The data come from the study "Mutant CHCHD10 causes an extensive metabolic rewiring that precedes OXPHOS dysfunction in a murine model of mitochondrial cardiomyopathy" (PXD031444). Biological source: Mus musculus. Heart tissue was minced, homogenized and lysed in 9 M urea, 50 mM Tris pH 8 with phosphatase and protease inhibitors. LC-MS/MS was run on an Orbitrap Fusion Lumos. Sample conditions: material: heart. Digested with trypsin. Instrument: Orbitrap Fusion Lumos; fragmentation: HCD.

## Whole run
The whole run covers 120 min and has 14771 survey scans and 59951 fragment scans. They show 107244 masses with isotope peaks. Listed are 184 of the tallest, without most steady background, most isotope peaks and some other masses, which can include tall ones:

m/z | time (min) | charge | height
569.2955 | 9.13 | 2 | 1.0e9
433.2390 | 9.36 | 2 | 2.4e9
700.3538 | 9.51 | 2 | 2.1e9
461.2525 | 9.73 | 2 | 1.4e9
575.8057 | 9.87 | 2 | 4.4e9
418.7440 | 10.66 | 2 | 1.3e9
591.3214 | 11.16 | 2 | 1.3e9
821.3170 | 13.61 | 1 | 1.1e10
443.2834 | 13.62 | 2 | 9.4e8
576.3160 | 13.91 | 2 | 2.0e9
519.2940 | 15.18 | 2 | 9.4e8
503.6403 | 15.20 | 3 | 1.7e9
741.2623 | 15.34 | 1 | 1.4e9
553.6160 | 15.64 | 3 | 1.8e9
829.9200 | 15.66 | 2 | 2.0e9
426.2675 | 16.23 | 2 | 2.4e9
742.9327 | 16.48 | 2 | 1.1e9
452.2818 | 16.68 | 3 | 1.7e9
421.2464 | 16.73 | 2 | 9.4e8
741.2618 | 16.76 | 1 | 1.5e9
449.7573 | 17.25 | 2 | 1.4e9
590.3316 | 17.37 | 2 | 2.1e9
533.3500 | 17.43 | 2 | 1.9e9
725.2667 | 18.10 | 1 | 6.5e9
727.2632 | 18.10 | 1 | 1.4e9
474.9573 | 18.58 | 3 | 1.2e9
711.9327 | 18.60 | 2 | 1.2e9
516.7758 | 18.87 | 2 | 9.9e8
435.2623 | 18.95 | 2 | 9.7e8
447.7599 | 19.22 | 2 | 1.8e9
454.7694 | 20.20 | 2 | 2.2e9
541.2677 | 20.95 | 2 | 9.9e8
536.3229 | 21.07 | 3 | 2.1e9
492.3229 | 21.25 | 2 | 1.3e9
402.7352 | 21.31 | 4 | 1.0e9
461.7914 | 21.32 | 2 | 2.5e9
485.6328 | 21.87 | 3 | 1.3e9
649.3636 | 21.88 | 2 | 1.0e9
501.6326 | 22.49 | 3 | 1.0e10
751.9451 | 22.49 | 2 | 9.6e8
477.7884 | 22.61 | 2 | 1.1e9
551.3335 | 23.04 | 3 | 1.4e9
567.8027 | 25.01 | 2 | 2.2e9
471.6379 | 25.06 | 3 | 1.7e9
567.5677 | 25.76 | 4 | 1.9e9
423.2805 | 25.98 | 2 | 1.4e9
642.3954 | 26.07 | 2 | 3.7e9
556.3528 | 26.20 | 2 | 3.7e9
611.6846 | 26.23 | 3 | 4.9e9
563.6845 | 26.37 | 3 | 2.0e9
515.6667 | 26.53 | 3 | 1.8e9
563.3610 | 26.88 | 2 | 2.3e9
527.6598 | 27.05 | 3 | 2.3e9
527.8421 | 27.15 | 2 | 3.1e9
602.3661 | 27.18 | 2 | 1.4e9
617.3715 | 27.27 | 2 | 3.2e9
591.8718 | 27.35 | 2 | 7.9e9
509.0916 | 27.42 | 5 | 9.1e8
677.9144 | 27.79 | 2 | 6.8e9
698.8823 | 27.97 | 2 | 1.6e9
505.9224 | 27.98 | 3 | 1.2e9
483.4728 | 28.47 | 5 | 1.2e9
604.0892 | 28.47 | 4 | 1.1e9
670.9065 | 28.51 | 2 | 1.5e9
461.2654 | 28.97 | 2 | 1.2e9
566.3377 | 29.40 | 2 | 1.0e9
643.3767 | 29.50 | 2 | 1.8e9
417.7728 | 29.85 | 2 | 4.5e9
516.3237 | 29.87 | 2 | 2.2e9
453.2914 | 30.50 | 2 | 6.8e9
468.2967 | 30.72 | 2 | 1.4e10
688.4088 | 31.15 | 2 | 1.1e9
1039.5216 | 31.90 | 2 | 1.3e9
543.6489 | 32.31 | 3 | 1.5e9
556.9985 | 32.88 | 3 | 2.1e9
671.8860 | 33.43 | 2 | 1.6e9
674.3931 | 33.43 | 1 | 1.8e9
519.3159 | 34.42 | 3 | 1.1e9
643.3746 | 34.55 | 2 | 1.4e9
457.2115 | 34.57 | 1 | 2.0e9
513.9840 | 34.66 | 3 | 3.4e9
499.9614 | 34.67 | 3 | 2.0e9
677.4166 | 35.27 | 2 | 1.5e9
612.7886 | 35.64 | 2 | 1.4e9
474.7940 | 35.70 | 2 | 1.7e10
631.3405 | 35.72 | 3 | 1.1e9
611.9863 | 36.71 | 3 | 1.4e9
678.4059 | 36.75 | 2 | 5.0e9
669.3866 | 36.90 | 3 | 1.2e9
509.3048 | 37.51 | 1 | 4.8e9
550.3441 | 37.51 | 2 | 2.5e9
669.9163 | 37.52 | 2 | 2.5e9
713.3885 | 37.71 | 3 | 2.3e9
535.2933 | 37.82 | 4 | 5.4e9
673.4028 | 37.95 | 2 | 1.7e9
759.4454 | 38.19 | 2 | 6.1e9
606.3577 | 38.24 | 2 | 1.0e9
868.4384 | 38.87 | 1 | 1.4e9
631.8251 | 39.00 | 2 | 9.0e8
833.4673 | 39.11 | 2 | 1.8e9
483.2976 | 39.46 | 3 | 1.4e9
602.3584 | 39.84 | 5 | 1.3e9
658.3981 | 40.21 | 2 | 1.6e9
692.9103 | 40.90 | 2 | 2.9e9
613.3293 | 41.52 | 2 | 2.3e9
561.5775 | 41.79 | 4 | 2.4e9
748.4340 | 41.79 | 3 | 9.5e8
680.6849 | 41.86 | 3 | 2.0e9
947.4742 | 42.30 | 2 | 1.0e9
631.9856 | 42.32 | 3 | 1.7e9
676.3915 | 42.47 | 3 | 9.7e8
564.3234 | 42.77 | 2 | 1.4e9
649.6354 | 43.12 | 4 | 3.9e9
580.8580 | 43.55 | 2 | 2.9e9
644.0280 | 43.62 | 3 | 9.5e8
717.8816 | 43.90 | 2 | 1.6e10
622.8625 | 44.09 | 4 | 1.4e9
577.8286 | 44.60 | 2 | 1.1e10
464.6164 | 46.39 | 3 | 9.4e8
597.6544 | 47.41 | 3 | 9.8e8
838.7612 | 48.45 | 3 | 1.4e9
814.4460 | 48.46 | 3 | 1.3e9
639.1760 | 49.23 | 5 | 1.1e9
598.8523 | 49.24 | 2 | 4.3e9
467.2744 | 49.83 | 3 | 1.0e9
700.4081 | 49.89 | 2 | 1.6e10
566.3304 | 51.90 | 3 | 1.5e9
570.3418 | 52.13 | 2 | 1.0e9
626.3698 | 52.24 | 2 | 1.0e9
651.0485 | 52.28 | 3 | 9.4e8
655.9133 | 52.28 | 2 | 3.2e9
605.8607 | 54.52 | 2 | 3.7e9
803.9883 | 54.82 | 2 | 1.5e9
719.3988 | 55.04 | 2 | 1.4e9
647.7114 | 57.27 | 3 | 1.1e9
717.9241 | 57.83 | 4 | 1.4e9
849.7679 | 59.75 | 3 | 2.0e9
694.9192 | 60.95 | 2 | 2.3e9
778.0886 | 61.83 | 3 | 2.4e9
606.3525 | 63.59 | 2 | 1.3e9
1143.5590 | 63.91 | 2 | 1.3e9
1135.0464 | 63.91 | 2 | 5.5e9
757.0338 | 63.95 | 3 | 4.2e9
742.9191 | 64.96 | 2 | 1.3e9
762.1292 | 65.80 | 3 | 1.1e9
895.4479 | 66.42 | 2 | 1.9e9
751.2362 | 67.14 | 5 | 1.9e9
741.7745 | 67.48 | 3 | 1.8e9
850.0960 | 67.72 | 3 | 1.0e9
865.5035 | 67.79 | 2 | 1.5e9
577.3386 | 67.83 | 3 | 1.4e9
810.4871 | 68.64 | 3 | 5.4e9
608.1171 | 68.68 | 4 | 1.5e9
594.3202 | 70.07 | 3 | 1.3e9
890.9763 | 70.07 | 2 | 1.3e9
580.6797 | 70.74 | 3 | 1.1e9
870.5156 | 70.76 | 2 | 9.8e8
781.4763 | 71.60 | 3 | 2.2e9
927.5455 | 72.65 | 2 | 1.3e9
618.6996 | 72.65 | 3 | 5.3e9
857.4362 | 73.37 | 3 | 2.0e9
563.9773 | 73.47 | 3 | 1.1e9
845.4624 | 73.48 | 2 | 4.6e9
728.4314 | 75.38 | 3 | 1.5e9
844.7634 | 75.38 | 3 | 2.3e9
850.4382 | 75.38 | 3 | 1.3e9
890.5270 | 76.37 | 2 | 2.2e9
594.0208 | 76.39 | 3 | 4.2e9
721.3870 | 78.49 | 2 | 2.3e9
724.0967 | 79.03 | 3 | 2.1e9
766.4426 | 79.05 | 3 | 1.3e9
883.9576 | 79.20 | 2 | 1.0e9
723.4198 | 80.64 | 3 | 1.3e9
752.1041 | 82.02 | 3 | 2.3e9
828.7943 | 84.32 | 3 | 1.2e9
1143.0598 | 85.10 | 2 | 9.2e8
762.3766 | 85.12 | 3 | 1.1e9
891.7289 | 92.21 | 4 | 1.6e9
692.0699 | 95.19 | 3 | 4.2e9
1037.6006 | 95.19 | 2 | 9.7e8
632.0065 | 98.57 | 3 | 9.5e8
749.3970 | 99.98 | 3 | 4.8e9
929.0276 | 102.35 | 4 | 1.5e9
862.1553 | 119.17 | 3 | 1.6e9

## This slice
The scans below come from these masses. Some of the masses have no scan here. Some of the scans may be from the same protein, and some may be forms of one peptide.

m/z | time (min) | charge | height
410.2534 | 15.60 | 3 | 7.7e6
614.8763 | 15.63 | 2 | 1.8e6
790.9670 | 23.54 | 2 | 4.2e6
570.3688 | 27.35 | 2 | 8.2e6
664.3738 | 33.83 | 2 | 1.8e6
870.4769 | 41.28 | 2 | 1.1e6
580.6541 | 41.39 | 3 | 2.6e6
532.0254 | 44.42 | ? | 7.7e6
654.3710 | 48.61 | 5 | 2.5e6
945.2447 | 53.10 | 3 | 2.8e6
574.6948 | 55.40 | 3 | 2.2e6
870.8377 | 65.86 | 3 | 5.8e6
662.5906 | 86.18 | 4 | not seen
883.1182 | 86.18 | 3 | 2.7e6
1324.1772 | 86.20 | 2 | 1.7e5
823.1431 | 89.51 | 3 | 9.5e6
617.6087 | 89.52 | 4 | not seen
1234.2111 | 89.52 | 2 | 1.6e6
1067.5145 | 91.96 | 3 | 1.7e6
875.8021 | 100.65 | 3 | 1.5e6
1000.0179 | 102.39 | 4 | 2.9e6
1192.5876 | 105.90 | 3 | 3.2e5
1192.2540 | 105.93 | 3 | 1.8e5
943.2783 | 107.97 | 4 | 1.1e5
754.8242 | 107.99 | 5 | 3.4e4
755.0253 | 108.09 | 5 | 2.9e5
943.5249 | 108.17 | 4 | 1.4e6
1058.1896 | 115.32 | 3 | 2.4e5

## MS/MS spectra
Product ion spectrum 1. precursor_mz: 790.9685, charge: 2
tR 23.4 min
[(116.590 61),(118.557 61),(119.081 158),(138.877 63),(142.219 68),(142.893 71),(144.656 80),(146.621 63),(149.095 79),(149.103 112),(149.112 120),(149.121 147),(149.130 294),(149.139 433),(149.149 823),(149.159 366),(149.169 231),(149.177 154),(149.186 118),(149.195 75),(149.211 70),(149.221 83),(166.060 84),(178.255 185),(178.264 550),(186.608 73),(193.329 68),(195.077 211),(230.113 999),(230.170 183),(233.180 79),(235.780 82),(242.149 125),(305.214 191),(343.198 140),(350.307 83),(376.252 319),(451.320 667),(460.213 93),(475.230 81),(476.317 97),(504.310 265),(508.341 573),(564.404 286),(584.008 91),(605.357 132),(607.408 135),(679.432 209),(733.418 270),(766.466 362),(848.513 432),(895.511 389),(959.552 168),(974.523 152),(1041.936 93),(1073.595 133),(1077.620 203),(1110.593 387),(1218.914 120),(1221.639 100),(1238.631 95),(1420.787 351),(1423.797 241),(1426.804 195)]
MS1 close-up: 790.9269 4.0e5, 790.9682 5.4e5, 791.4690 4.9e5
Leading candidate: [TMTpro]-AQTQGPSVGK[TMTpro]
Match confidence: very strong, 99%
Protein: Microtubule-associated protein tau (Mapt, P10637)
Fragment assignments: 451.320 is y1, 508.341 is y2, 607.408 is y3, 848.513 is y6, 1077.620 is y8, 376.252 is b1, 504.310 is b2, 605.357 is b3, 733.418 is b4, 974.523 is b7, 1073.595 is b8, 959.552 is y7-NH3, 476.317 is a2, 305.214 is tag ion

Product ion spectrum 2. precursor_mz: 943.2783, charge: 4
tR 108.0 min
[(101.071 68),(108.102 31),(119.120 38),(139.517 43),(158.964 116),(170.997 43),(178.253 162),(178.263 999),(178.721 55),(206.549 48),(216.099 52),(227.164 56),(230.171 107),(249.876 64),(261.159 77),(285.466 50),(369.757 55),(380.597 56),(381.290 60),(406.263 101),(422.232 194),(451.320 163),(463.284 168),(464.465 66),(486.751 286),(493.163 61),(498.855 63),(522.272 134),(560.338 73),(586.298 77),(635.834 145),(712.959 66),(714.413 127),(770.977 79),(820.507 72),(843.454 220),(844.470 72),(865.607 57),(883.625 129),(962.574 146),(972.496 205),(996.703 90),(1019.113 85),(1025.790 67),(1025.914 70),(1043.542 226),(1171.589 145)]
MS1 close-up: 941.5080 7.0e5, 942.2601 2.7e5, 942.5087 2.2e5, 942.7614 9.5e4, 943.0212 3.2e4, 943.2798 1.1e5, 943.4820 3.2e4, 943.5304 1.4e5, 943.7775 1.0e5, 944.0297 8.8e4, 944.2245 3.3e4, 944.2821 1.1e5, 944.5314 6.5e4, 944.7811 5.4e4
Leading candidate: [TMTpro]-TGPPGEEAQVTSQFIADVVDNSQVIK[TMTpro]K[TMTpro]
Match confidence: very strong, 99%
Protein: Exosome complex component RRP43 (Exosc8, Q9D753)
Fragment assignments: 451.320 is y1, 883.625 is y2, 996.703 is y3, 498.855 is y3++, 712.959 is y7++, 962.574 is y12++, 1019.113 is y13++, 406.263 is b1, 463.284 is b2, 560.338 is b3, 714.413 is b5, 843.454 is b6, 972.496 is b7, 1043.542 is b8, 1171.589 is b9, 865.607 is y2-H2O, 101.071 is imm. Q

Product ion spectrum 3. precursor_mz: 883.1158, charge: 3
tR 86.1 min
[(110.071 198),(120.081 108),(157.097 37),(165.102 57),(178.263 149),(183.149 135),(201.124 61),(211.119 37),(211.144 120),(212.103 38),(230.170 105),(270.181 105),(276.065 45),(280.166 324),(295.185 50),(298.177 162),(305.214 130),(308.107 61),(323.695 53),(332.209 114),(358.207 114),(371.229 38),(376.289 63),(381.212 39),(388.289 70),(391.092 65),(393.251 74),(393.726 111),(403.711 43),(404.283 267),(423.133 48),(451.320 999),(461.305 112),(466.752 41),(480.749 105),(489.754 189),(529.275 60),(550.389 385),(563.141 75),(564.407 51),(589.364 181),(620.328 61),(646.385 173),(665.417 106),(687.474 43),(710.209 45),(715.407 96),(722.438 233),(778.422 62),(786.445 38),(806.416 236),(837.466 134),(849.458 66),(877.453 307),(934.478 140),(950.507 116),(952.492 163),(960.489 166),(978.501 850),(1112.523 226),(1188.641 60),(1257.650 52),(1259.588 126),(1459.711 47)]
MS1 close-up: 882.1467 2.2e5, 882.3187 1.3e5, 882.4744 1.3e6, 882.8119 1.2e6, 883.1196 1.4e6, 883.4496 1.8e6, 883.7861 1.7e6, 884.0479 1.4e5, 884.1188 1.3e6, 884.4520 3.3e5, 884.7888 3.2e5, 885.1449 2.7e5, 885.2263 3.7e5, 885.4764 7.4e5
Leading candidate: [TMTpro]-VGQGC[Carbamidomethyl]ATPLSLFC[Carbamidomethyl]DDGDVK[TMTpro]
Match confidence: very strong, 99%
Protein: Prolyl-tRNA synthetase associated domain-containing protein 1 (Prorsd1, Q9D820)
Fragment assignments: 451.320 is y1, 550.389 is y2, 665.417 is y3, 722.438 is y4, 837.466 is y5, 952.492 is y6, 1112.523 is y7, 1259.588 is y8, 1459.711 is y10, 404.283 is b1, 461.305 is b2, 589.364 is b3, 646.385 is b4, 806.416 is b5, 877.453 is b6, 978.501 is b7, 1188.641 is b9, 934.478 is y6-H2O, 960.489 is b7-H2O, 1257.650 is b10-H2O, 376.289 is a1, 778.422 is a5, 849.458 is a6, 950.507 is a7, 183.149 is int(PL-CO), 201.124 is int(LS), 211.144 is int(PL), 276.065 is int(C[Carbamidomethyl]D), 280.166 is int(PLS-H2O), 298.177 is int(PLS), 308.107 is int(FC[Carbamidomethyl]), 391.092 is int(C[Carbamidomethyl]DD), 423.133 is int(FC[Carbamidomethyl]D), 120.081 is imm. F, 305.214 is tag ion

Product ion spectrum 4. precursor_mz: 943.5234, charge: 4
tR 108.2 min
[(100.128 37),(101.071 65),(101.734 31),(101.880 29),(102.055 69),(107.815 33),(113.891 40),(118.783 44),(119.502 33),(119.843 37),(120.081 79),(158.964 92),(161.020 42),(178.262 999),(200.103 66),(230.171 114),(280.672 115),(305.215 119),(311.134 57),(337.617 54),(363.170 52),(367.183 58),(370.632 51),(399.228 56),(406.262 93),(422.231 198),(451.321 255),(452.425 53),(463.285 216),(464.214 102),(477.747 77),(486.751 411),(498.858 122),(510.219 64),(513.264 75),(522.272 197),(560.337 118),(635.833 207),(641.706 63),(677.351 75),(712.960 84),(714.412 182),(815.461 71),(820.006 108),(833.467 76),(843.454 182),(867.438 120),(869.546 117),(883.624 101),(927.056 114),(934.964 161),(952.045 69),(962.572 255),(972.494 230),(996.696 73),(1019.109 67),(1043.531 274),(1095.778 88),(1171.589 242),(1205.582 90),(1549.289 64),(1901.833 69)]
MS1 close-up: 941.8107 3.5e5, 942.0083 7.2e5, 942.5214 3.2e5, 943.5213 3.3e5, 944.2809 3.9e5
Leading candidate: [TMTpro]-TGPPGEEAQVTSQFIADVVDNSQVIK[TMTpro]K[TMTpro] as its M+1 isotope
Match confidence: strong, 90%
Other contenders: [TMTpro]-TGPPGEEAQVTSQ[Deamidated]FIADVVDNSQVIK[TMTpro]K[TMTpro], very weak, 10%
Protein: Exosome complex component RRP43 (Exosc8, Q9D753)
Fragment assignments for the leading candidate: 451.321 is y1, 883.624 is y2, 498.858 is y3++, 1095.778 is y4, 712.960 is y7++, 820.006 is y9++, 869.546 is y10++, 927.056 is y11++, 962.572 is y12++, 1019.109 is y13++, 406.262 is b1, 463.285 is b2, 560.337 is b3, 714.412 is b5, 843.454 is b6, 972.494 is b7, 1043.531 is b8, 1171.589 is b9, 815.461 is a6, 363.170 is int(SQF), 399.228 is int(IADV), 464.214 is int(TSQF), 510.219 is int(PPGEE), 101.071 is imm. Q, 102.055 is imm. E, 120.081 is imm. F, 305.215 is tag ion

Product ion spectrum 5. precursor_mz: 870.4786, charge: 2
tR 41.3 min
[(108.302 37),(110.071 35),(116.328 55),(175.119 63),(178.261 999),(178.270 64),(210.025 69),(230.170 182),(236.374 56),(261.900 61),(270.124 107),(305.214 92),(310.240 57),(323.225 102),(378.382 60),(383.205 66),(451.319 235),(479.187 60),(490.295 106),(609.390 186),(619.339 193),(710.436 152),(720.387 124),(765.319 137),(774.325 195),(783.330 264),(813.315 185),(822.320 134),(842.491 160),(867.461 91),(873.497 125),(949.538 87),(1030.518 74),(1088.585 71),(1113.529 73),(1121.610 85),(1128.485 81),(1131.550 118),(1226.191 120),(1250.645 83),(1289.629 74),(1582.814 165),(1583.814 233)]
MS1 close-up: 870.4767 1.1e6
Leading candidate: [TMTpro]-GQETFYTASK[TMTpro]
Match confidence: very strong, 99%
Protein: Thioredoxin reductase 3 (Txnrd3, Q99MD6)
Fragment assignments: 451.319 is y1, 609.390 is y3, 710.436 is y4, 873.497 is y5, 1121.610 is y7, 1250.645 is y8, 490.295 is b2, 619.339 is b3, 720.387 is b4, 867.461 is b5, 1030.518 is b6, 1131.550 is b7, 1289.629 is b9, 305.214 is tag ion

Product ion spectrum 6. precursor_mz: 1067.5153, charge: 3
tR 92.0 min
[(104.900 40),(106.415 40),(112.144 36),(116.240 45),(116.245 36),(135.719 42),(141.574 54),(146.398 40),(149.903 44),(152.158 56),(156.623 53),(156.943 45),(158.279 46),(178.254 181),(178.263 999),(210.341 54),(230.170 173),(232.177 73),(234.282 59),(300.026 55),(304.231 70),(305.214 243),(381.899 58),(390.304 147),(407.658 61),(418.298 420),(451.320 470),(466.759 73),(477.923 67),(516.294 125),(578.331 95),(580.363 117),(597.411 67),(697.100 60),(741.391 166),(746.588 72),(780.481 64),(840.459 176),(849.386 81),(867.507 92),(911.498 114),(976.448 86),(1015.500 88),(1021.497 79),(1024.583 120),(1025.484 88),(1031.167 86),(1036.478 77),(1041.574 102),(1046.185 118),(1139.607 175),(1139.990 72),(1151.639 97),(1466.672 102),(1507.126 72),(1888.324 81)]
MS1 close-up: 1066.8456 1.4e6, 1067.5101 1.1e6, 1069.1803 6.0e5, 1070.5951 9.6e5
Leading candidate: no reliable match

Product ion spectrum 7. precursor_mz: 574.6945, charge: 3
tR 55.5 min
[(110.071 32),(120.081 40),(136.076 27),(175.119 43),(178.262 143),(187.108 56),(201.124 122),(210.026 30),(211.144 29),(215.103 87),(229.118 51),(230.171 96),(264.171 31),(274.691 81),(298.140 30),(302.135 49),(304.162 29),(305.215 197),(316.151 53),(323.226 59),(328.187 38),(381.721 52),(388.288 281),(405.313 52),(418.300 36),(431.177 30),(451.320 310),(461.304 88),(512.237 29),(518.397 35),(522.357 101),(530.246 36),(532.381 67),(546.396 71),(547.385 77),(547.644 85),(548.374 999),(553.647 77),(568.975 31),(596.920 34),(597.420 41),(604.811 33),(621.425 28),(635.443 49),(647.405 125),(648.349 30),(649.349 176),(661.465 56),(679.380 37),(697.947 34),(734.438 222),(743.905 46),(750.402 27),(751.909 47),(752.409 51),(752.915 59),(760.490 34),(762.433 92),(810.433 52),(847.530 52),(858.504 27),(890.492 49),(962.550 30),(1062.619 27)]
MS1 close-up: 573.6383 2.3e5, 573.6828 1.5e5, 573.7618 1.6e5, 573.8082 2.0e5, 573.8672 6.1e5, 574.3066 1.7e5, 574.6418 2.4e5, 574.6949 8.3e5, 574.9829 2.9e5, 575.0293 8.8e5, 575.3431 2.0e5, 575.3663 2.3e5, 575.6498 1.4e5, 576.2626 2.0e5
Leading candidate: VDISDVK[TMTpro]IPK[TMTpro]
Match confidence: very strong, 99%
Protein: Large ribosomal subunit protein eL6 (Rpl6, P47911)
Fragment assignments: 451.320 is y1, 548.374 is y2, 274.691 is y2++, 547.385 is y4++, 596.920 is y5++, 697.947 is y7++, 215.103 is b2, 328.187 is b3, 530.246 is b5, 512.237 is b5-H2O, 187.108 is a2, 298.140 is int(DIS-H2O), 302.135 is int(SDV), 316.151 is int(DIS), 431.177 is int(DISD), 647.405 is int(DVK[TMTpro]), 734.438 is int(SDVK[TMTpro]), 760.490 is int(DVK[TMTpro]I), 305.215 is tag ion, 597.420 is y5++ M+1

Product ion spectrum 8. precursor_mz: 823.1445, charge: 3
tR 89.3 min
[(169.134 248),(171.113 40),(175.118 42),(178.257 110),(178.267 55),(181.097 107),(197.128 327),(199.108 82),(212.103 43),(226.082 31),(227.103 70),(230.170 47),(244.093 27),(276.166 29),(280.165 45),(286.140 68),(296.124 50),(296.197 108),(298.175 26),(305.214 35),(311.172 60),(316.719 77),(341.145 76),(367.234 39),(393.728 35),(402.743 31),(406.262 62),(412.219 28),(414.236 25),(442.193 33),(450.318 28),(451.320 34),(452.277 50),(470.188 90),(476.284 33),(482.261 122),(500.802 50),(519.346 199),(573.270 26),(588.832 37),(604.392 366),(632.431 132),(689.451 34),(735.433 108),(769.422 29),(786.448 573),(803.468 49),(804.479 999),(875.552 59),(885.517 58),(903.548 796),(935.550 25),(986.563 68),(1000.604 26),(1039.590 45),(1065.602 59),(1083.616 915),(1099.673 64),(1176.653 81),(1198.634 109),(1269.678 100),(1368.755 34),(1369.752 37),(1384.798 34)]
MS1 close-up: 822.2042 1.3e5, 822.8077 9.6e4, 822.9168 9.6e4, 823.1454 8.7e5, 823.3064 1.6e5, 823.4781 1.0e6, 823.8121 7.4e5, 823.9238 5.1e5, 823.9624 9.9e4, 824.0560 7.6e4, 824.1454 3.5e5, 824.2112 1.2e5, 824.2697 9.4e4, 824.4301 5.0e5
Leading candidate: [TMTpro]-TLLGDVPVVADPTVPNVTVTR
Match confidence: very strong, 99%
Protein: Rho GDP-dissociation inhibitor 2 (Arhgdib, Q61599)
Fragment assignments: 175.118 is y1, 276.166 is y2, 476.284 is y4, 786.448 is y7, 393.728 is y7++, 885.517 is y8, 986.563 is y9, 1083.616 is y10, 1198.634 is y11, 1269.678 is y12, 1368.755 is y13, 406.262 is b1, 519.346 is b2, 632.431 is b3, 689.451 is b4, 804.479 is b5, 903.548 is b6, 1000.604 is b7, 1099.673 is b8, 1384.798 is b11, 769.422 is y7-NH3, 1065.602 is y10-H2O, 875.552 is a6, 169.134 is int(VP-CO), 171.113 is int(LG), 181.097 is int(PT-H2O), 197.128 is int(VP), 199.108 is int(PT), 212.103 is int(PN), 280.165 is int(PTV-H2O), 286.140 is int(LGD), 296.197 is int(VPV), 298.175 is int(PTV), 311.172 is int(VPN), 367.234 is int(PVVA), 412.219 is int(TVPN), 414.236 is int(NVTV), 482.261 is int(PVVAD), 305.214 is tag ion, 1369.752 is y13 M+1

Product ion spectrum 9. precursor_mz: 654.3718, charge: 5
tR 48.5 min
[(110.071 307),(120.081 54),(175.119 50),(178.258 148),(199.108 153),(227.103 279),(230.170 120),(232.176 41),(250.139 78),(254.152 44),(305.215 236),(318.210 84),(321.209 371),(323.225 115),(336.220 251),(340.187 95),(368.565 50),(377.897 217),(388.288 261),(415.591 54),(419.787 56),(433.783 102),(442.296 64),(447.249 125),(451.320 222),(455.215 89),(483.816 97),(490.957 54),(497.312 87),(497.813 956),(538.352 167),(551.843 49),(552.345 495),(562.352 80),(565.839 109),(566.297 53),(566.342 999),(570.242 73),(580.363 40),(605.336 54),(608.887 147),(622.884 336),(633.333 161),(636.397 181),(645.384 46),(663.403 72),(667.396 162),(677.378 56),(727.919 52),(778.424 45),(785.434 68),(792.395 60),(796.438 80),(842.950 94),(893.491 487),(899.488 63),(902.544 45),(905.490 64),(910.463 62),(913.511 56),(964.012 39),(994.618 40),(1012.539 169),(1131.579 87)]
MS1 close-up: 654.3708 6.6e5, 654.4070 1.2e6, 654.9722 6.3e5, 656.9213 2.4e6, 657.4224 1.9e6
Leading candidate: [TMTpro]-TK[TMTpro]M[Oxidation]SELRLYC[Carbamidomethyl]DLLVQQVDK[TMTpro]
Match confidence: very weak, 30%
Protein: Pleckstrin homology domain-containing family A member 8 (Plekha8, Q80W71), if the peptide is right
Fragment assignments: 451.320 is y1, 566.342 is y2, 842.950 is y11++, 899.488 is y12++, 419.787 is b2++, 490.957 is b7+++, 305.215 is tag ion

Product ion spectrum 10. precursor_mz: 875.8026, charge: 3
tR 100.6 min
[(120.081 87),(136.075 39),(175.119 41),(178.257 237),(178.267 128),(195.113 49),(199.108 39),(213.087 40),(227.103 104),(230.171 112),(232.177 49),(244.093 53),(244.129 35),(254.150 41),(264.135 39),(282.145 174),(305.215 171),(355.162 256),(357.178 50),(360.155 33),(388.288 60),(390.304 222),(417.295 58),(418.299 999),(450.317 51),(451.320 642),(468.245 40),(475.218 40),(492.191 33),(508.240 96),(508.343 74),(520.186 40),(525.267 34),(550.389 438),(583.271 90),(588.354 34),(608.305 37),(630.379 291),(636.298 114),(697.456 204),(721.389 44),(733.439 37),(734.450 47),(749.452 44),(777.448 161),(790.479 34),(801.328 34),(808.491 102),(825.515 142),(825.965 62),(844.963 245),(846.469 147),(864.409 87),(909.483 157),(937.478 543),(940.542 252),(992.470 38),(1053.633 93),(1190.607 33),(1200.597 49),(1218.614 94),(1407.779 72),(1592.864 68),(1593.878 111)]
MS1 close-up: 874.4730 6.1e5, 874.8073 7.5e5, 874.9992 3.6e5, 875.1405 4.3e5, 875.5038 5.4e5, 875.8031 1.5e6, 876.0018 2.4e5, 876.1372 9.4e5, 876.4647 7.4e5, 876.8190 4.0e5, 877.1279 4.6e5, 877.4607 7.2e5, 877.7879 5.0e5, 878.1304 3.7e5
Leading candidate: [TMTpro]-IPDFC[Carbamidomethyl]PPSPEQIDQFVK[TMTpro]
Match confidence: very strong, 99%
Protein: Dual specificity protein phosphatase 23 (Dusp23, Q6NT99)
Fragment assignments: 451.320 is y1, 550.389 is y2, 697.456 is y3, 825.515 is y4, 940.542 is y5, 1053.633 is y6, 1407.779 is y9, 844.963 is y12++, 418.299 is b1, 630.379 is b3, 777.448 is b4, 937.478 is b5, 1218.614 is b8, 808.491 is y4-NH3, 1200.597 is b8-H2O, 390.304 is a1, 749.452 is a4, 909.483 is a5, 195.113 is int(PP), 199.108 is int(PE-CO), 213.087 is int(PD), 227.103 is int(PE), 244.093 is int(DQ), 264.135 is int(PPS-H2O), 282.145 is int(PPS), 355.162 is int(PEQ), 357.178 is int(QID), 360.155 is int(PDF), 468.245 is int(PEQI), 508.240 is int(PPSPE), 520.186 is int(PDFC[Carbamidomethyl]), 583.271 is int(PEQID), 636.298 is int(PPSPEQ), 120.081 is imm. F, 305.215 is tag ion

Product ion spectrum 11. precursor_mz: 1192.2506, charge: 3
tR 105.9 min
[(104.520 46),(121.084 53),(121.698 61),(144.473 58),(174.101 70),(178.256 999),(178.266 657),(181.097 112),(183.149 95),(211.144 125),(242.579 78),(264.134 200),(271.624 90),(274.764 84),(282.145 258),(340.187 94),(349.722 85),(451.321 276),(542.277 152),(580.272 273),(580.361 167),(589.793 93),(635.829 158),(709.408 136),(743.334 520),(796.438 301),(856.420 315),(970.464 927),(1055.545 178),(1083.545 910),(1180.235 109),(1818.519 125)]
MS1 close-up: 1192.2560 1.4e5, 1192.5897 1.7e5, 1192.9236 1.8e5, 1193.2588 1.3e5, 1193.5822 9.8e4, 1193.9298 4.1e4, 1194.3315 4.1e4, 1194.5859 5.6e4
Leading candidate: [TMTpro]-C[Carbamidomethyl]DYINIPTTVFTPLEYGC[Carbamidomethyl]C[Carbamidomethyl]GLSEEK[TMTpro]
Match confidence: strong, 90%
Protein: Thioredoxin reductase 3 (Txnrd3, Q99MD6)
Fragment assignments: 451.321 is y1, 580.361 is y2, 709.408 is y3, 796.438 is y4, 580.272 is b2, 743.334 is b3, 856.420 is b4, 970.464 is b5, 1083.545 is b6, 1055.545 is a6, 183.149 is int(IP-CO), 211.144 is int(IP), 340.187 is int(PLE)

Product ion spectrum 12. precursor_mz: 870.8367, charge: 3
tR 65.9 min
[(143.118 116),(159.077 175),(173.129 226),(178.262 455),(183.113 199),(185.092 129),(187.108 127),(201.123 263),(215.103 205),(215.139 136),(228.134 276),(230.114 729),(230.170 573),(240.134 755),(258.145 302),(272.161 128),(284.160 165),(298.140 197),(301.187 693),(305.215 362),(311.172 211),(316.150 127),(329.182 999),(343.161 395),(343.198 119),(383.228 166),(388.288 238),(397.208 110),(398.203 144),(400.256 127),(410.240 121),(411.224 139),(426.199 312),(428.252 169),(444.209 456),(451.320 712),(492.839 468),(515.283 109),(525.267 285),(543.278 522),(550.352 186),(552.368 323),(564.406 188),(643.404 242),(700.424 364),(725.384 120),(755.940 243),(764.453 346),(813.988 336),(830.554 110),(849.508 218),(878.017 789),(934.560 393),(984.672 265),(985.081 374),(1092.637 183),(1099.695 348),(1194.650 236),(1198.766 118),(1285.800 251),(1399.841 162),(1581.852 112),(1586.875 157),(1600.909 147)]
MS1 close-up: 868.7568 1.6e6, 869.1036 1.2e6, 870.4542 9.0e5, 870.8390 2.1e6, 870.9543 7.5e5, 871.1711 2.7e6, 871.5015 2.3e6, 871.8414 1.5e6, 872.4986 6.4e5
Leading candidate: VTGAVDVTLGAVQNSVDK[TMTpro]TK[TMTpro]
Match confidence: very strong, 99%
Protein: Perilipin-3 (Plin3, Q9DBG5)
Fragment assignments: 451.320 is y1, 552.368 is y2, 984.672 is y3, 492.839 is y3++, 1099.695 is y4, 550.352 is y4++, 1198.766 is y5, 1285.800 is y6, 643.404 is y6++, 1399.841 is y7, 700.424 is y7++, 764.453 is y8++, 813.988 is y9++, 849.508 is y10++, 878.017 is y11++, 934.560 is y12++, 985.081 is y13++, 201.123 is b2, 258.145 is b3, 329.182 is b4, 428.252 is b5, 543.278 is b6, 755.940 is y8-NH3++, 183.113 is b2-H2O, 240.134 is b3-H2O, 311.172 is b4-H2O, 410.240 is b5-H2O, 525.267 is b6-H2O, 725.384 is b8-H2O, 173.129 is a2, 301.187 is a4, 400.256 is a5, 515.283 is a6, 159.077 is int(TG), 187.108 is int(SV), 215.103 is int(VD), 215.139 is int(TL), 228.134 is int(VQ), 230.114 is int(TGA), 272.161 is int(TLG), 298.140 is int(DVT-H2O), 316.150 is int(DVT), 343.161 is int(GAVD), 343.198 is int(TLGA), 305.215 is tag ion

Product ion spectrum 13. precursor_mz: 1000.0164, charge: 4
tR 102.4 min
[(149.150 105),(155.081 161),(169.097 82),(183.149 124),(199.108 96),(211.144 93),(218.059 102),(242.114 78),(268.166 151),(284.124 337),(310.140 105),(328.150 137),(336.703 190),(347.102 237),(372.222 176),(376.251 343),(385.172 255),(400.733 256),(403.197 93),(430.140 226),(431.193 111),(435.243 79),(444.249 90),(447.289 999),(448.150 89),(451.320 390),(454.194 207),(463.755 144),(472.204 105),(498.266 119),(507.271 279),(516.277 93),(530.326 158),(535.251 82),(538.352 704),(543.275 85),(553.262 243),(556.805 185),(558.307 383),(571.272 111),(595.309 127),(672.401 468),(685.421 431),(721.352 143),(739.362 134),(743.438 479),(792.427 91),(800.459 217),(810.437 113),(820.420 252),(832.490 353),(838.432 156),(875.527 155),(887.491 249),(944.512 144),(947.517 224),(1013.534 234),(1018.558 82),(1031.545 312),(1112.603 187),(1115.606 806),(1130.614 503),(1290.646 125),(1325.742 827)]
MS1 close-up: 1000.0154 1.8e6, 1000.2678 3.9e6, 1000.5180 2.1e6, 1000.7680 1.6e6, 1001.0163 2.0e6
Leading candidate: [TMTpro]-AAPQAGSGSVC[Carbamidomethyl]GETASVPGLPTEGSVPLPADFFSK[TMTpro]
Match confidence: very strong, 99%
Protein: Microtubule-associated protein tau (Mapt, P10637)
Fragment assignments: 451.320 is y1, 538.352 is y2, 685.421 is y3, 832.490 is y4, 947.517 is y5, 1018.558 is y6, 1115.606 is y7, 558.307 is y7++, 1325.742 is y9, 376.251 is b1, 447.289 is b2, 672.401 is b4, 743.438 is b5, 800.459 is b6, 887.491 is b7, 944.512 is b8, 1031.545 is b9, 1130.614 is b10, 1290.646 is b11, 1013.534 is b9-H2O, 1112.603 is b10-H2O, 155.081 is int(PG), 169.097 is int(AP), 183.149 is int(LP-CO), 199.108 is int(PT), 211.144 is int(LP), 218.059 is int(C[Carbamidomethyl]G), 268.166 is int(PGL), 284.124 is int(PAD), 310.140 is int(PTE-H2O), 328.150 is int(PTE), 347.102 is int(C[Carbamidomethyl]GE), 385.172 is int(PTEG), 431.193 is int(PADF), 448.150 is int(C[Carbamidomethyl]GET), 472.204 is int(PTEGS), 571.272 is int(PTEGSV), 595.309 is int(PGLPTE)

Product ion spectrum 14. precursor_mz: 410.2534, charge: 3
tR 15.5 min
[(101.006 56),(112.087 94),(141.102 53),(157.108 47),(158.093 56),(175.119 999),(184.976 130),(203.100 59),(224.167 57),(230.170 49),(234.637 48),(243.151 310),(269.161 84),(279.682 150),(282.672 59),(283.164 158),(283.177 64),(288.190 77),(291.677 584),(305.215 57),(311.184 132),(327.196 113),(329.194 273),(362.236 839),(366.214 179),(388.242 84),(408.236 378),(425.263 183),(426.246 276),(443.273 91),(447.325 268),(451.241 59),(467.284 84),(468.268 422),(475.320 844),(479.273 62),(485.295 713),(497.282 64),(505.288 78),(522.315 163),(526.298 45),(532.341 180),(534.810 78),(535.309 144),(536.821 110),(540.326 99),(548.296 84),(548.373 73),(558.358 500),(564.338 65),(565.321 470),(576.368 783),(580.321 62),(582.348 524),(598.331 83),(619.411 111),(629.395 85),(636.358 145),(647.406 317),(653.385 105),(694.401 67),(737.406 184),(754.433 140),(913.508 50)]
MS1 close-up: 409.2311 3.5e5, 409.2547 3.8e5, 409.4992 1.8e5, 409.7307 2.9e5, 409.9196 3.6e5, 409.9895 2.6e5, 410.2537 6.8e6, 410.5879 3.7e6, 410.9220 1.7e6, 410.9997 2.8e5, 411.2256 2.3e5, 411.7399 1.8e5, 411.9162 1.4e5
Leading candidate: [TMTpro]-GITAPPGRR
Match confidence: very strong, 99%
Protein: Succinate--CoA ligase [ADP/GDP-forming] subunit alpha, mitochondrial (Suclg1, Q9WUM5)
Fragment assignments: 175.119 is y1, 388.242 is y3, 485.295 is y4, 243.151 is y4++, 582.348 is y5, 291.677 is y5++, 653.385 is y6, 327.196 is y6++, 754.433 is y7, 362.236 is b1, 475.320 is b2, 576.368 is b3, 647.406 is b4, 157.108 is y1-H2O, 158.093 is y1-NH3, 467.284 is y4-H2O, 468.268 is y4-NH3, 234.637 is y4-NH3++, 565.321 is y5-NH3, 283.164 is y5-NH3++, 636.358 is y6-NH3, 737.406 is y7-NH3, 558.358 is b3-H2O, 629.395 is b4-H2O, 447.325 is a2, 548.373 is a3, 619.411 is a4, 311.184 is int(PGR), 408.236 is int(PPGR), 112.087 is imm. R-NH3, 305.215 is tag ion

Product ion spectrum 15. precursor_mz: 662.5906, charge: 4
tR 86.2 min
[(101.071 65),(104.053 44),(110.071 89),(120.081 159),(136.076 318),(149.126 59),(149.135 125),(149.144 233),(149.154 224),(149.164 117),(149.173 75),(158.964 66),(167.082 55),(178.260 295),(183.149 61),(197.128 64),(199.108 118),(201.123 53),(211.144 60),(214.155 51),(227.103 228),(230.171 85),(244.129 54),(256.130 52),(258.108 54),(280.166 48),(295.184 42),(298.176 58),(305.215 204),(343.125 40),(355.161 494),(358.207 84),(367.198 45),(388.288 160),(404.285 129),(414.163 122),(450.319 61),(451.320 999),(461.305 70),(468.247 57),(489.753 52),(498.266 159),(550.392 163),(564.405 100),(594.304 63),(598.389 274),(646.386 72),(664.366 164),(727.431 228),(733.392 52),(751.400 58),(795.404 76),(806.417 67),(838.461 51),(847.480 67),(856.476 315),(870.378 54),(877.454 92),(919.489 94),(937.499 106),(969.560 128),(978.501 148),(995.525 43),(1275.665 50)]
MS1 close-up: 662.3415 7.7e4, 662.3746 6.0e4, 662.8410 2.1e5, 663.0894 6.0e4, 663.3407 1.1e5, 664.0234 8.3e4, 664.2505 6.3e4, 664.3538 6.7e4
Same neutral mass as scan 3, in a different charge state and at about the same time. The peaks in common include that scan's b1, b2, b4, b5, b6, b7, y1 and y2.
Leading candidate: [TMTpro]-VGQGC[Carbamidomethyl]ATPLSLFC[Carbamidomethyl]DDGDVK[TMTpro]
Match confidence: very strong, 99%
Protein: Prolyl-tRNA synthetase associated domain-containing protein 1 (Prorsd1, Q9D820)
Fragment assignments: 451.320 is y1, 550.392 is y2, 404.285 is b1, 461.305 is b2, 646.386 is b4, 806.417 is b5, 877.454 is b6, 978.501 is b7, 1275.665 is b10, 280.166 is int(PLS-H2O), 298.176 is int(PLS), 101.071 is imm. Q, 120.081 is imm. F, 305.215 is tag ion

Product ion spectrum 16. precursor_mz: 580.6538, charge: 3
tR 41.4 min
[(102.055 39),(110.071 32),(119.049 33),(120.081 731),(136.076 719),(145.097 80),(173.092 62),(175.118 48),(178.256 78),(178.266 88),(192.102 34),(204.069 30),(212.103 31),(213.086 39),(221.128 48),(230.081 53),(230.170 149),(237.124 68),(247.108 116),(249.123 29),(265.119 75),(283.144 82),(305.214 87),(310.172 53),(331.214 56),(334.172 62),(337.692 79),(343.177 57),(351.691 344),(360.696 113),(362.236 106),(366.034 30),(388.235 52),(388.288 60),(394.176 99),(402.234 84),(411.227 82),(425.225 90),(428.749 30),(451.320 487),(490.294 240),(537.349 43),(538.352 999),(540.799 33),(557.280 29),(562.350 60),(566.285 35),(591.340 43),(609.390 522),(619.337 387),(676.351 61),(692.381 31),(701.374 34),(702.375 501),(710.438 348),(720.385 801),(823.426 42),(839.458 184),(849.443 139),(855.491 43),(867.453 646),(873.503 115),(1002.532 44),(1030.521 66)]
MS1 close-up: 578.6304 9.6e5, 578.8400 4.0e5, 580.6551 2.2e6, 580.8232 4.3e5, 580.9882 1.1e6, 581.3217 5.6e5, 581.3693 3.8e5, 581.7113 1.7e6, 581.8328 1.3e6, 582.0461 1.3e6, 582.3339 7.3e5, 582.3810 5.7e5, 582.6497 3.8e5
The same neutral mass as scan 5, in a different charge state and at about the same time. The peaks in common include that scan's b3, b4, b5, b6, y1, y3, y4 and y5.
Leading candidate: [TMTpro]-GQETFYTASK[TMTpro]
Match confidence: very strong, 99%
Protein: Thioredoxin reductase 3 (Txnrd3, Q99MD6)
Fragment assignments: 451.320 is y1, 538.352 is y2, 609.390 is y3, 710.438 is y4, 873.503 is y5, 362.236 is b1, 490.294 is b2, 619.337 is b3, 720.385 is b4, 867.453 is b5, 1030.521 is b6, 855.491 is y5-H2O, 702.375 is b4-H2O, 849.443 is b5-H2O, 591.340 is a3, 839.458 is a5, 145.097 is int(TA-CO), 173.092 is int(TA), 221.128 is int(TF-CO), 237.124 is int(YT-CO), 247.108 is int(YT-H2O), 249.123 is int(TF), 265.119 is int(YT), 102.055 is imm. E, 120.081 is imm. F, 136.076 is imm. Y, 305.214 is tag ion

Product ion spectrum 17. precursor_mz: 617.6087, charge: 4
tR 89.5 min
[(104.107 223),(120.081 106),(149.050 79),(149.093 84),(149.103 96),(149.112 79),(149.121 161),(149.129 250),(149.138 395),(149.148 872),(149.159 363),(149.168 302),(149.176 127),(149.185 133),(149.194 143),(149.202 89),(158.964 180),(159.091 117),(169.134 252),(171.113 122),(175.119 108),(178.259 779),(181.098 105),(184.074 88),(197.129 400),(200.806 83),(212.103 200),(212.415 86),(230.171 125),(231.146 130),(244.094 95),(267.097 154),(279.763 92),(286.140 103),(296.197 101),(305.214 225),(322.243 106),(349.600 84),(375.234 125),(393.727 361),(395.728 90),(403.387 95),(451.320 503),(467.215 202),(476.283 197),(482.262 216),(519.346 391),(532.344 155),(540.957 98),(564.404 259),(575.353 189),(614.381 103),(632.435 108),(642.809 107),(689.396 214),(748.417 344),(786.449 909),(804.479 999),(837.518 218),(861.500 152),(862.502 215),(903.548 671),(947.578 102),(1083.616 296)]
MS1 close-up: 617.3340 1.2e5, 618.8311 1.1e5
Same neutral mass as scan 8, at another charge and at about the same time. Recurring here: that scan's b3, b5, b6, y1, y4, y7, y7++ and y10.
Leading candidate: [TMTpro]-TLLGDVPVVADPTVPNVTVTR
Match confidence: very strong, 99%
Protein: Rho GDP-dissociation inhibitor 2 (Arhgdib, Q61599)
Fragment assignments: 175.119 is y1, 375.234 is y3, 476.283 is y4, 575.353 is y5, 689.396 is y6, 786.449 is y7, 393.727 is y7++, 1083.616 is y10, 519.346 is b2, 632.435 is b3, 804.479 is b5, 903.548 is b6, 286.140 is int(LGD), 296.197 is int(VPV), 482.262 is int(PVVAD), 305.214 is tag ion

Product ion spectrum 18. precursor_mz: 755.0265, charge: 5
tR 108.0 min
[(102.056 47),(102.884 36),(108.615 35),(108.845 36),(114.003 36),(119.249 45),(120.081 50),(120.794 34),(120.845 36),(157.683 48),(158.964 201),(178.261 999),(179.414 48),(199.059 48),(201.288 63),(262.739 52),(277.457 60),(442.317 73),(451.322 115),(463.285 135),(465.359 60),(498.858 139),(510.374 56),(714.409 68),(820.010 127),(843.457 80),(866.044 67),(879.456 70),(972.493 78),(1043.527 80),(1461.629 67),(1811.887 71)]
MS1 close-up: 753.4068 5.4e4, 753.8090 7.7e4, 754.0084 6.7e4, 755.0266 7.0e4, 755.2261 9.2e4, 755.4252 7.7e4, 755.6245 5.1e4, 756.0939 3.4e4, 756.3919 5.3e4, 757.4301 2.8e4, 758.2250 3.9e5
Leading candidate: [TMTpro]-TGPPGEEAQVTSQFIADVVDNSQVIK[TMTpro]K[TMTpro] as its M+1 isotope
Match confidence: strong, 85%
Protein: Exosome complex component RRP43 (Exosc8, Q9D753)
Fragment assignments: 451.322 is y1, 442.317 is y2++, 498.858 is y3++, 820.010 is y9++, 463.285 is b2, 714.409 is b5, 843.457 is b6, 972.493 is b7, 1043.527 is b8, 102.056 is imm. E, 120.081 is imm. F

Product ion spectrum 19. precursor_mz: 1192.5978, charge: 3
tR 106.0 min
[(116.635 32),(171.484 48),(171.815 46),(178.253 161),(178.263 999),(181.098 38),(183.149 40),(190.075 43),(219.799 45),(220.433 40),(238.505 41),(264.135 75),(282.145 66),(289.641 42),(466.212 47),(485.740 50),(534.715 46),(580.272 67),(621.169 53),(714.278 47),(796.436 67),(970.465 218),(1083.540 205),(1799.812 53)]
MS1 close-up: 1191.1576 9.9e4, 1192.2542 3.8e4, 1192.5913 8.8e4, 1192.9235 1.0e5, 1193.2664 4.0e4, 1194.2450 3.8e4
Leading candidate: [TMTpro]-C[Carbamidomethyl]DYINIPTTVFTPLEYGC[Carbamidomethyl]C[Carbamidomethyl]GLSEEK[TMTpro] as its M+1 isotope
Match confidence: weak, 60%
Protein: Thioredoxin reductase 3 (Txnrd3, Q99MD6), if the peptide is right
Fragment assignments: 796.436 is y4, 580.272 is b2, 970.465 is b5, 1083.540 is b6

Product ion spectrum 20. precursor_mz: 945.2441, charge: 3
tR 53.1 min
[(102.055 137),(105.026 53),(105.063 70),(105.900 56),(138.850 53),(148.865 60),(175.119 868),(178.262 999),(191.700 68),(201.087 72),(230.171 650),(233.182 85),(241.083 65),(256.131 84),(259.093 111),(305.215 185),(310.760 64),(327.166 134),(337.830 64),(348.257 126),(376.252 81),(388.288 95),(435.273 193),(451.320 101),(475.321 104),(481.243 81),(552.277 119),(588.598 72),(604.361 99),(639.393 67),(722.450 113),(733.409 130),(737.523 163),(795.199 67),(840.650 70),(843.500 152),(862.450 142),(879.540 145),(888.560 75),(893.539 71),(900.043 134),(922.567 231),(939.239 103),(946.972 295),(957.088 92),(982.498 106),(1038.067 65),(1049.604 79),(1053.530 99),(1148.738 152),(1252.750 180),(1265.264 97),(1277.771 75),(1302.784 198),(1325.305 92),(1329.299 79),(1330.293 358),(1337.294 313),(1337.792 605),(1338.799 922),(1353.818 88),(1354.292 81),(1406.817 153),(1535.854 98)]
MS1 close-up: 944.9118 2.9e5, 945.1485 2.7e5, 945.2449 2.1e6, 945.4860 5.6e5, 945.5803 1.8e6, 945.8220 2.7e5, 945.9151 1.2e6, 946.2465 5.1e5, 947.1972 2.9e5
Leading candidate: no peptide assigned

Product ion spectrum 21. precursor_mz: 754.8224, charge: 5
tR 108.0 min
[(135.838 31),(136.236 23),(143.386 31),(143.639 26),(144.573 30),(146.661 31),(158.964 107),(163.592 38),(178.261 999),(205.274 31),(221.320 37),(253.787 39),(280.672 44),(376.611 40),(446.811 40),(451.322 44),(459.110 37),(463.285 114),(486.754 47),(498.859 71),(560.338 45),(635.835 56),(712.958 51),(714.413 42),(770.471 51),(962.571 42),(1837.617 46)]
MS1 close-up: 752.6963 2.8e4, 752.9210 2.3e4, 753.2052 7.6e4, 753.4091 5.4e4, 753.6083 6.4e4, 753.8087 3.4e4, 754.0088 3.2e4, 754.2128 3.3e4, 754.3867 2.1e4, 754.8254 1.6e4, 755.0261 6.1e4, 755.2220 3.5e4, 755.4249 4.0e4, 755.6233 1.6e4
The same neutral mass as scan 2, in a different charge state and at about the same time. Recurring here: that scan's b2, b3, b5, y1, y3++, y7++ and y12++.
Leading candidate: [TMTpro]-TGPPGEEAQVTSQFIADVVDNSQVIK[TMTpro]K[TMTpro]
Match confidence: strong, 90%
Protein: Exosome complex component RRP43 (Exosc8, Q9D753)
Fragment assignments: 451.322 is y1, 498.859 is y3++, 712.958 is y7++, 770.471 is y8++, 962.571 is y12++, 463.285 is b2, 560.338 is b3, 714.413 is b5

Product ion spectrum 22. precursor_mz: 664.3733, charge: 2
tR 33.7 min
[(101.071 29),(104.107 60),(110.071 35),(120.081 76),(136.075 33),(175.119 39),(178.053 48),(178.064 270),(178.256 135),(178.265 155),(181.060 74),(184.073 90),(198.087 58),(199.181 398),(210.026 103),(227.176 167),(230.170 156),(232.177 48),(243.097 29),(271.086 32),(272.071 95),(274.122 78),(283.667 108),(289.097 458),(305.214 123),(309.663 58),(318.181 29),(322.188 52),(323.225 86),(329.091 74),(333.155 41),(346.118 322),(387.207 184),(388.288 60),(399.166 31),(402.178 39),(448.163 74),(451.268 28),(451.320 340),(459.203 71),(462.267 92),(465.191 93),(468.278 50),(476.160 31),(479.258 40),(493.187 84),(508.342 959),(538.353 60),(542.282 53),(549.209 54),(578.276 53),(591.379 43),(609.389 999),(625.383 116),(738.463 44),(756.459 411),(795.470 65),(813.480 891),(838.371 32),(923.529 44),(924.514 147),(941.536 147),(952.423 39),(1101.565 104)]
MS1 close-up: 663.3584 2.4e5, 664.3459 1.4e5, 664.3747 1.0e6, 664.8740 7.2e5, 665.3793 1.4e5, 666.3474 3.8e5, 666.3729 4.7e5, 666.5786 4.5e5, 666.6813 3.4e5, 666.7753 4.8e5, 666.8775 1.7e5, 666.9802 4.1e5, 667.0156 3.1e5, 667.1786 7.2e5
Leading candidate: IIC[Carbamidomethyl]QGFTGK[TMTpro]
Match confidence: very strong, 99%
Protein: Succinate--CoA ligase [ADP/GDP-forming] subunit alpha, mitochondrial (Suclg1, Q9WUM5)
Fragment assignments: 451.320 is y1, 508.342 is y2, 609.389 is y3, 756.459 is y4, 813.480 is y5, 941.536 is y6, 1101.565 is y7, 227.176 is b2, 387.207 is b3, 591.379 is y3-H2O, 795.470 is y5-H2O, 923.529 is y6-H2O, 924.514 is y6-NH3, 462.267 is y6-H2O++, 542.282 is y7-H2O++, 199.181 is a2, 274.122 is int(IC[Carbamidomethyl]), 289.097 is int(C[Carbamidomethyl]Q), 333.155 is int(QGF), 346.118 is int(C[Carbamidomethyl]QG), 459.203 is int(IC[Carbamidomethyl]QG), 493.187 is int(C[Carbamidomethyl]QGF), 101.071 is imm. Q, 120.081 is imm. F, 305.214 is tag ion

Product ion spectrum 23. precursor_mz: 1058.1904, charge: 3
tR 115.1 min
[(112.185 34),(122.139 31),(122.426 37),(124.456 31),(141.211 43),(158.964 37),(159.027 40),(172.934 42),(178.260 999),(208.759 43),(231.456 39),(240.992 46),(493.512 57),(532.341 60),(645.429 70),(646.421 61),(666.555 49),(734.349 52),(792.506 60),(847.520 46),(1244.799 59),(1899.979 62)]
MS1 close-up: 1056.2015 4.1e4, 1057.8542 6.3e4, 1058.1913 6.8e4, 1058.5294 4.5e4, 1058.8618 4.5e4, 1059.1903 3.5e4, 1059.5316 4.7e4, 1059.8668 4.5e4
Leading candidate: unassigned

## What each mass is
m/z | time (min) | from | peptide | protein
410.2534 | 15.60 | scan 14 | [TMTpro]-GITAPPGRR | Suclg1
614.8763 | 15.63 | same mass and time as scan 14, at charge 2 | [TMTpro]-GITAPPGRR | Suclg1
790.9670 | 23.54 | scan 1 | [TMTpro]-AQTQGPSVGK[TMTpro] | Mapt
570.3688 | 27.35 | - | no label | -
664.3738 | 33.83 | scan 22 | IIC[Carbamidomethyl]QGFTGK[TMTpro] | Suclg1
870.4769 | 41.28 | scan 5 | [TMTpro]-GQETFYTASK[TMTpro] | Txnrd3
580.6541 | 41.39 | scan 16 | [TMTpro]-GQETFYTASK[TMTpro] | Txnrd3
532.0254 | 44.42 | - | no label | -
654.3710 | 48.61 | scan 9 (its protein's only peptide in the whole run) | [TMTpro]-TK[TMTpro]M[Oxidation]SELRLYC[Carbamidomethyl]DLLVQQVDK[TMTpro] (only a guess) | Plekha8, if the peptide is right (rests on one peptide)
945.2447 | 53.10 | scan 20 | no label | -
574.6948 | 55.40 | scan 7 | VDISDVK[TMTpro]IPK[TMTpro] | Rpl6
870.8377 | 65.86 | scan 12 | VTGAVDVTLGAVQNSVDK[TMTpro]TK[TMTpro] | Plin3
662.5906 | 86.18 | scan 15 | [TMTpro]-VGQGC[Carbamidomethyl]ATPLSLFC[Carbamidomethyl]DDGDVK[TMTpro] | Prorsd1
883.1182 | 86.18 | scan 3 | [TMTpro]-VGQGC[Carbamidomethyl]ATPLSLFC[Carbamidomethyl]DDGDVK[TMTpro] | Prorsd1
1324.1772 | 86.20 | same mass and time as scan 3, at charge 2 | [TMTpro]-VGQGC[Carbamidomethyl]ATPLSLFC[Carbamidomethyl]DDGDVK[TMTpro] | Prorsd1
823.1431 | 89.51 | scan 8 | [TMTpro]-TLLGDVPVVADPTVPNVTVTR | Arhgdib
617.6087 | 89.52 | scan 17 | [TMTpro]-TLLGDVPVVADPTVPNVTVTR | Arhgdib
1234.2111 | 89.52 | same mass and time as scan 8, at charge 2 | [TMTpro]-TLLGDVPVVADPTVPNVTVTR | Arhgdib
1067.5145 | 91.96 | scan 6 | no label | -
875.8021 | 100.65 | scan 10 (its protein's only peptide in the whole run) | [TMTpro]-IPDFC[Carbamidomethyl]PPSPEQIDQFVK[TMTpro] | Dusp23 (rests on one peptide)
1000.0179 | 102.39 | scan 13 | [TMTpro]-AAPQAGSGSVC[Carbamidomethyl]GETASVPGLPTEGSVPLPADFFSK[TMTpro] | Mapt
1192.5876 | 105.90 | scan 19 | [TMTpro]-C[Carbamidomethyl]DYINIPTTVFTPLEYGC[Carbamidomethyl]C[Carbamidomethyl]GLSEEK[TMTpro] as its M+1 isotope (uncertain) | Txnrd3, if the peptide is right
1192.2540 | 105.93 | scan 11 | [TMTpro]-C[Carbamidomethyl]DYINIPTTVFTPLEYGC[Carbamidomethyl]C[Carbamidomethyl]GLSEEK[TMTpro] | Txnrd3
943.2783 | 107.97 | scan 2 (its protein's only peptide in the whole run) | [TMTpro]-TGPPGEEAQVTSQFIADVVDNSQVIK[TMTpro]K[TMTpro] | Exosc8 (rests on one peptide)
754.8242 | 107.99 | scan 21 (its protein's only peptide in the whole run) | [TMTpro]-TGPPGEEAQVTSQFIADVVDNSQVIK[TMTpro]K[TMTpro] | Exosc8 (rests on one peptide)
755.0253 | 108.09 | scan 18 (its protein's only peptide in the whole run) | [TMTpro]-TGPPGEEAQVTSQFIADVVDNSQVIK[TMTpro]K[TMTpro] as its M+1 isotope | Exosc8 (rests on one peptide)
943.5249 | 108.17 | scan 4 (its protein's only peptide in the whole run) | [TMTpro]-TGPPGEEAQVTSQFIADVVDNSQVIK[TMTpro]K[TMTpro] as its M+1 isotope | Exosc8 (rests on one peptide)
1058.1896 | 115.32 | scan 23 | no label | -

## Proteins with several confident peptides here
- Scans 1 and 13: 2 peptides of Microtubule-associated protein tau (Mapt, P10637). These scans cover residues 217-251 and 310-319 of its 733 residues.
- Scans 5, 11 and 16: 2 peptides of Thioredoxin reductase 3 (Txnrd3, Q99MD6). These scans cover residues 300-309 and 518-542 of its 652 residues. Scan 19 may belong here too.
- Scans 14 and 22: 2 peptides of Succinate--CoA ligase [ADP/GDP-forming] subunit alpha, mitochondrial (Suclg1, Q9WUM5). These scans cover residues 58-66 and 288-296 of its 346 residues.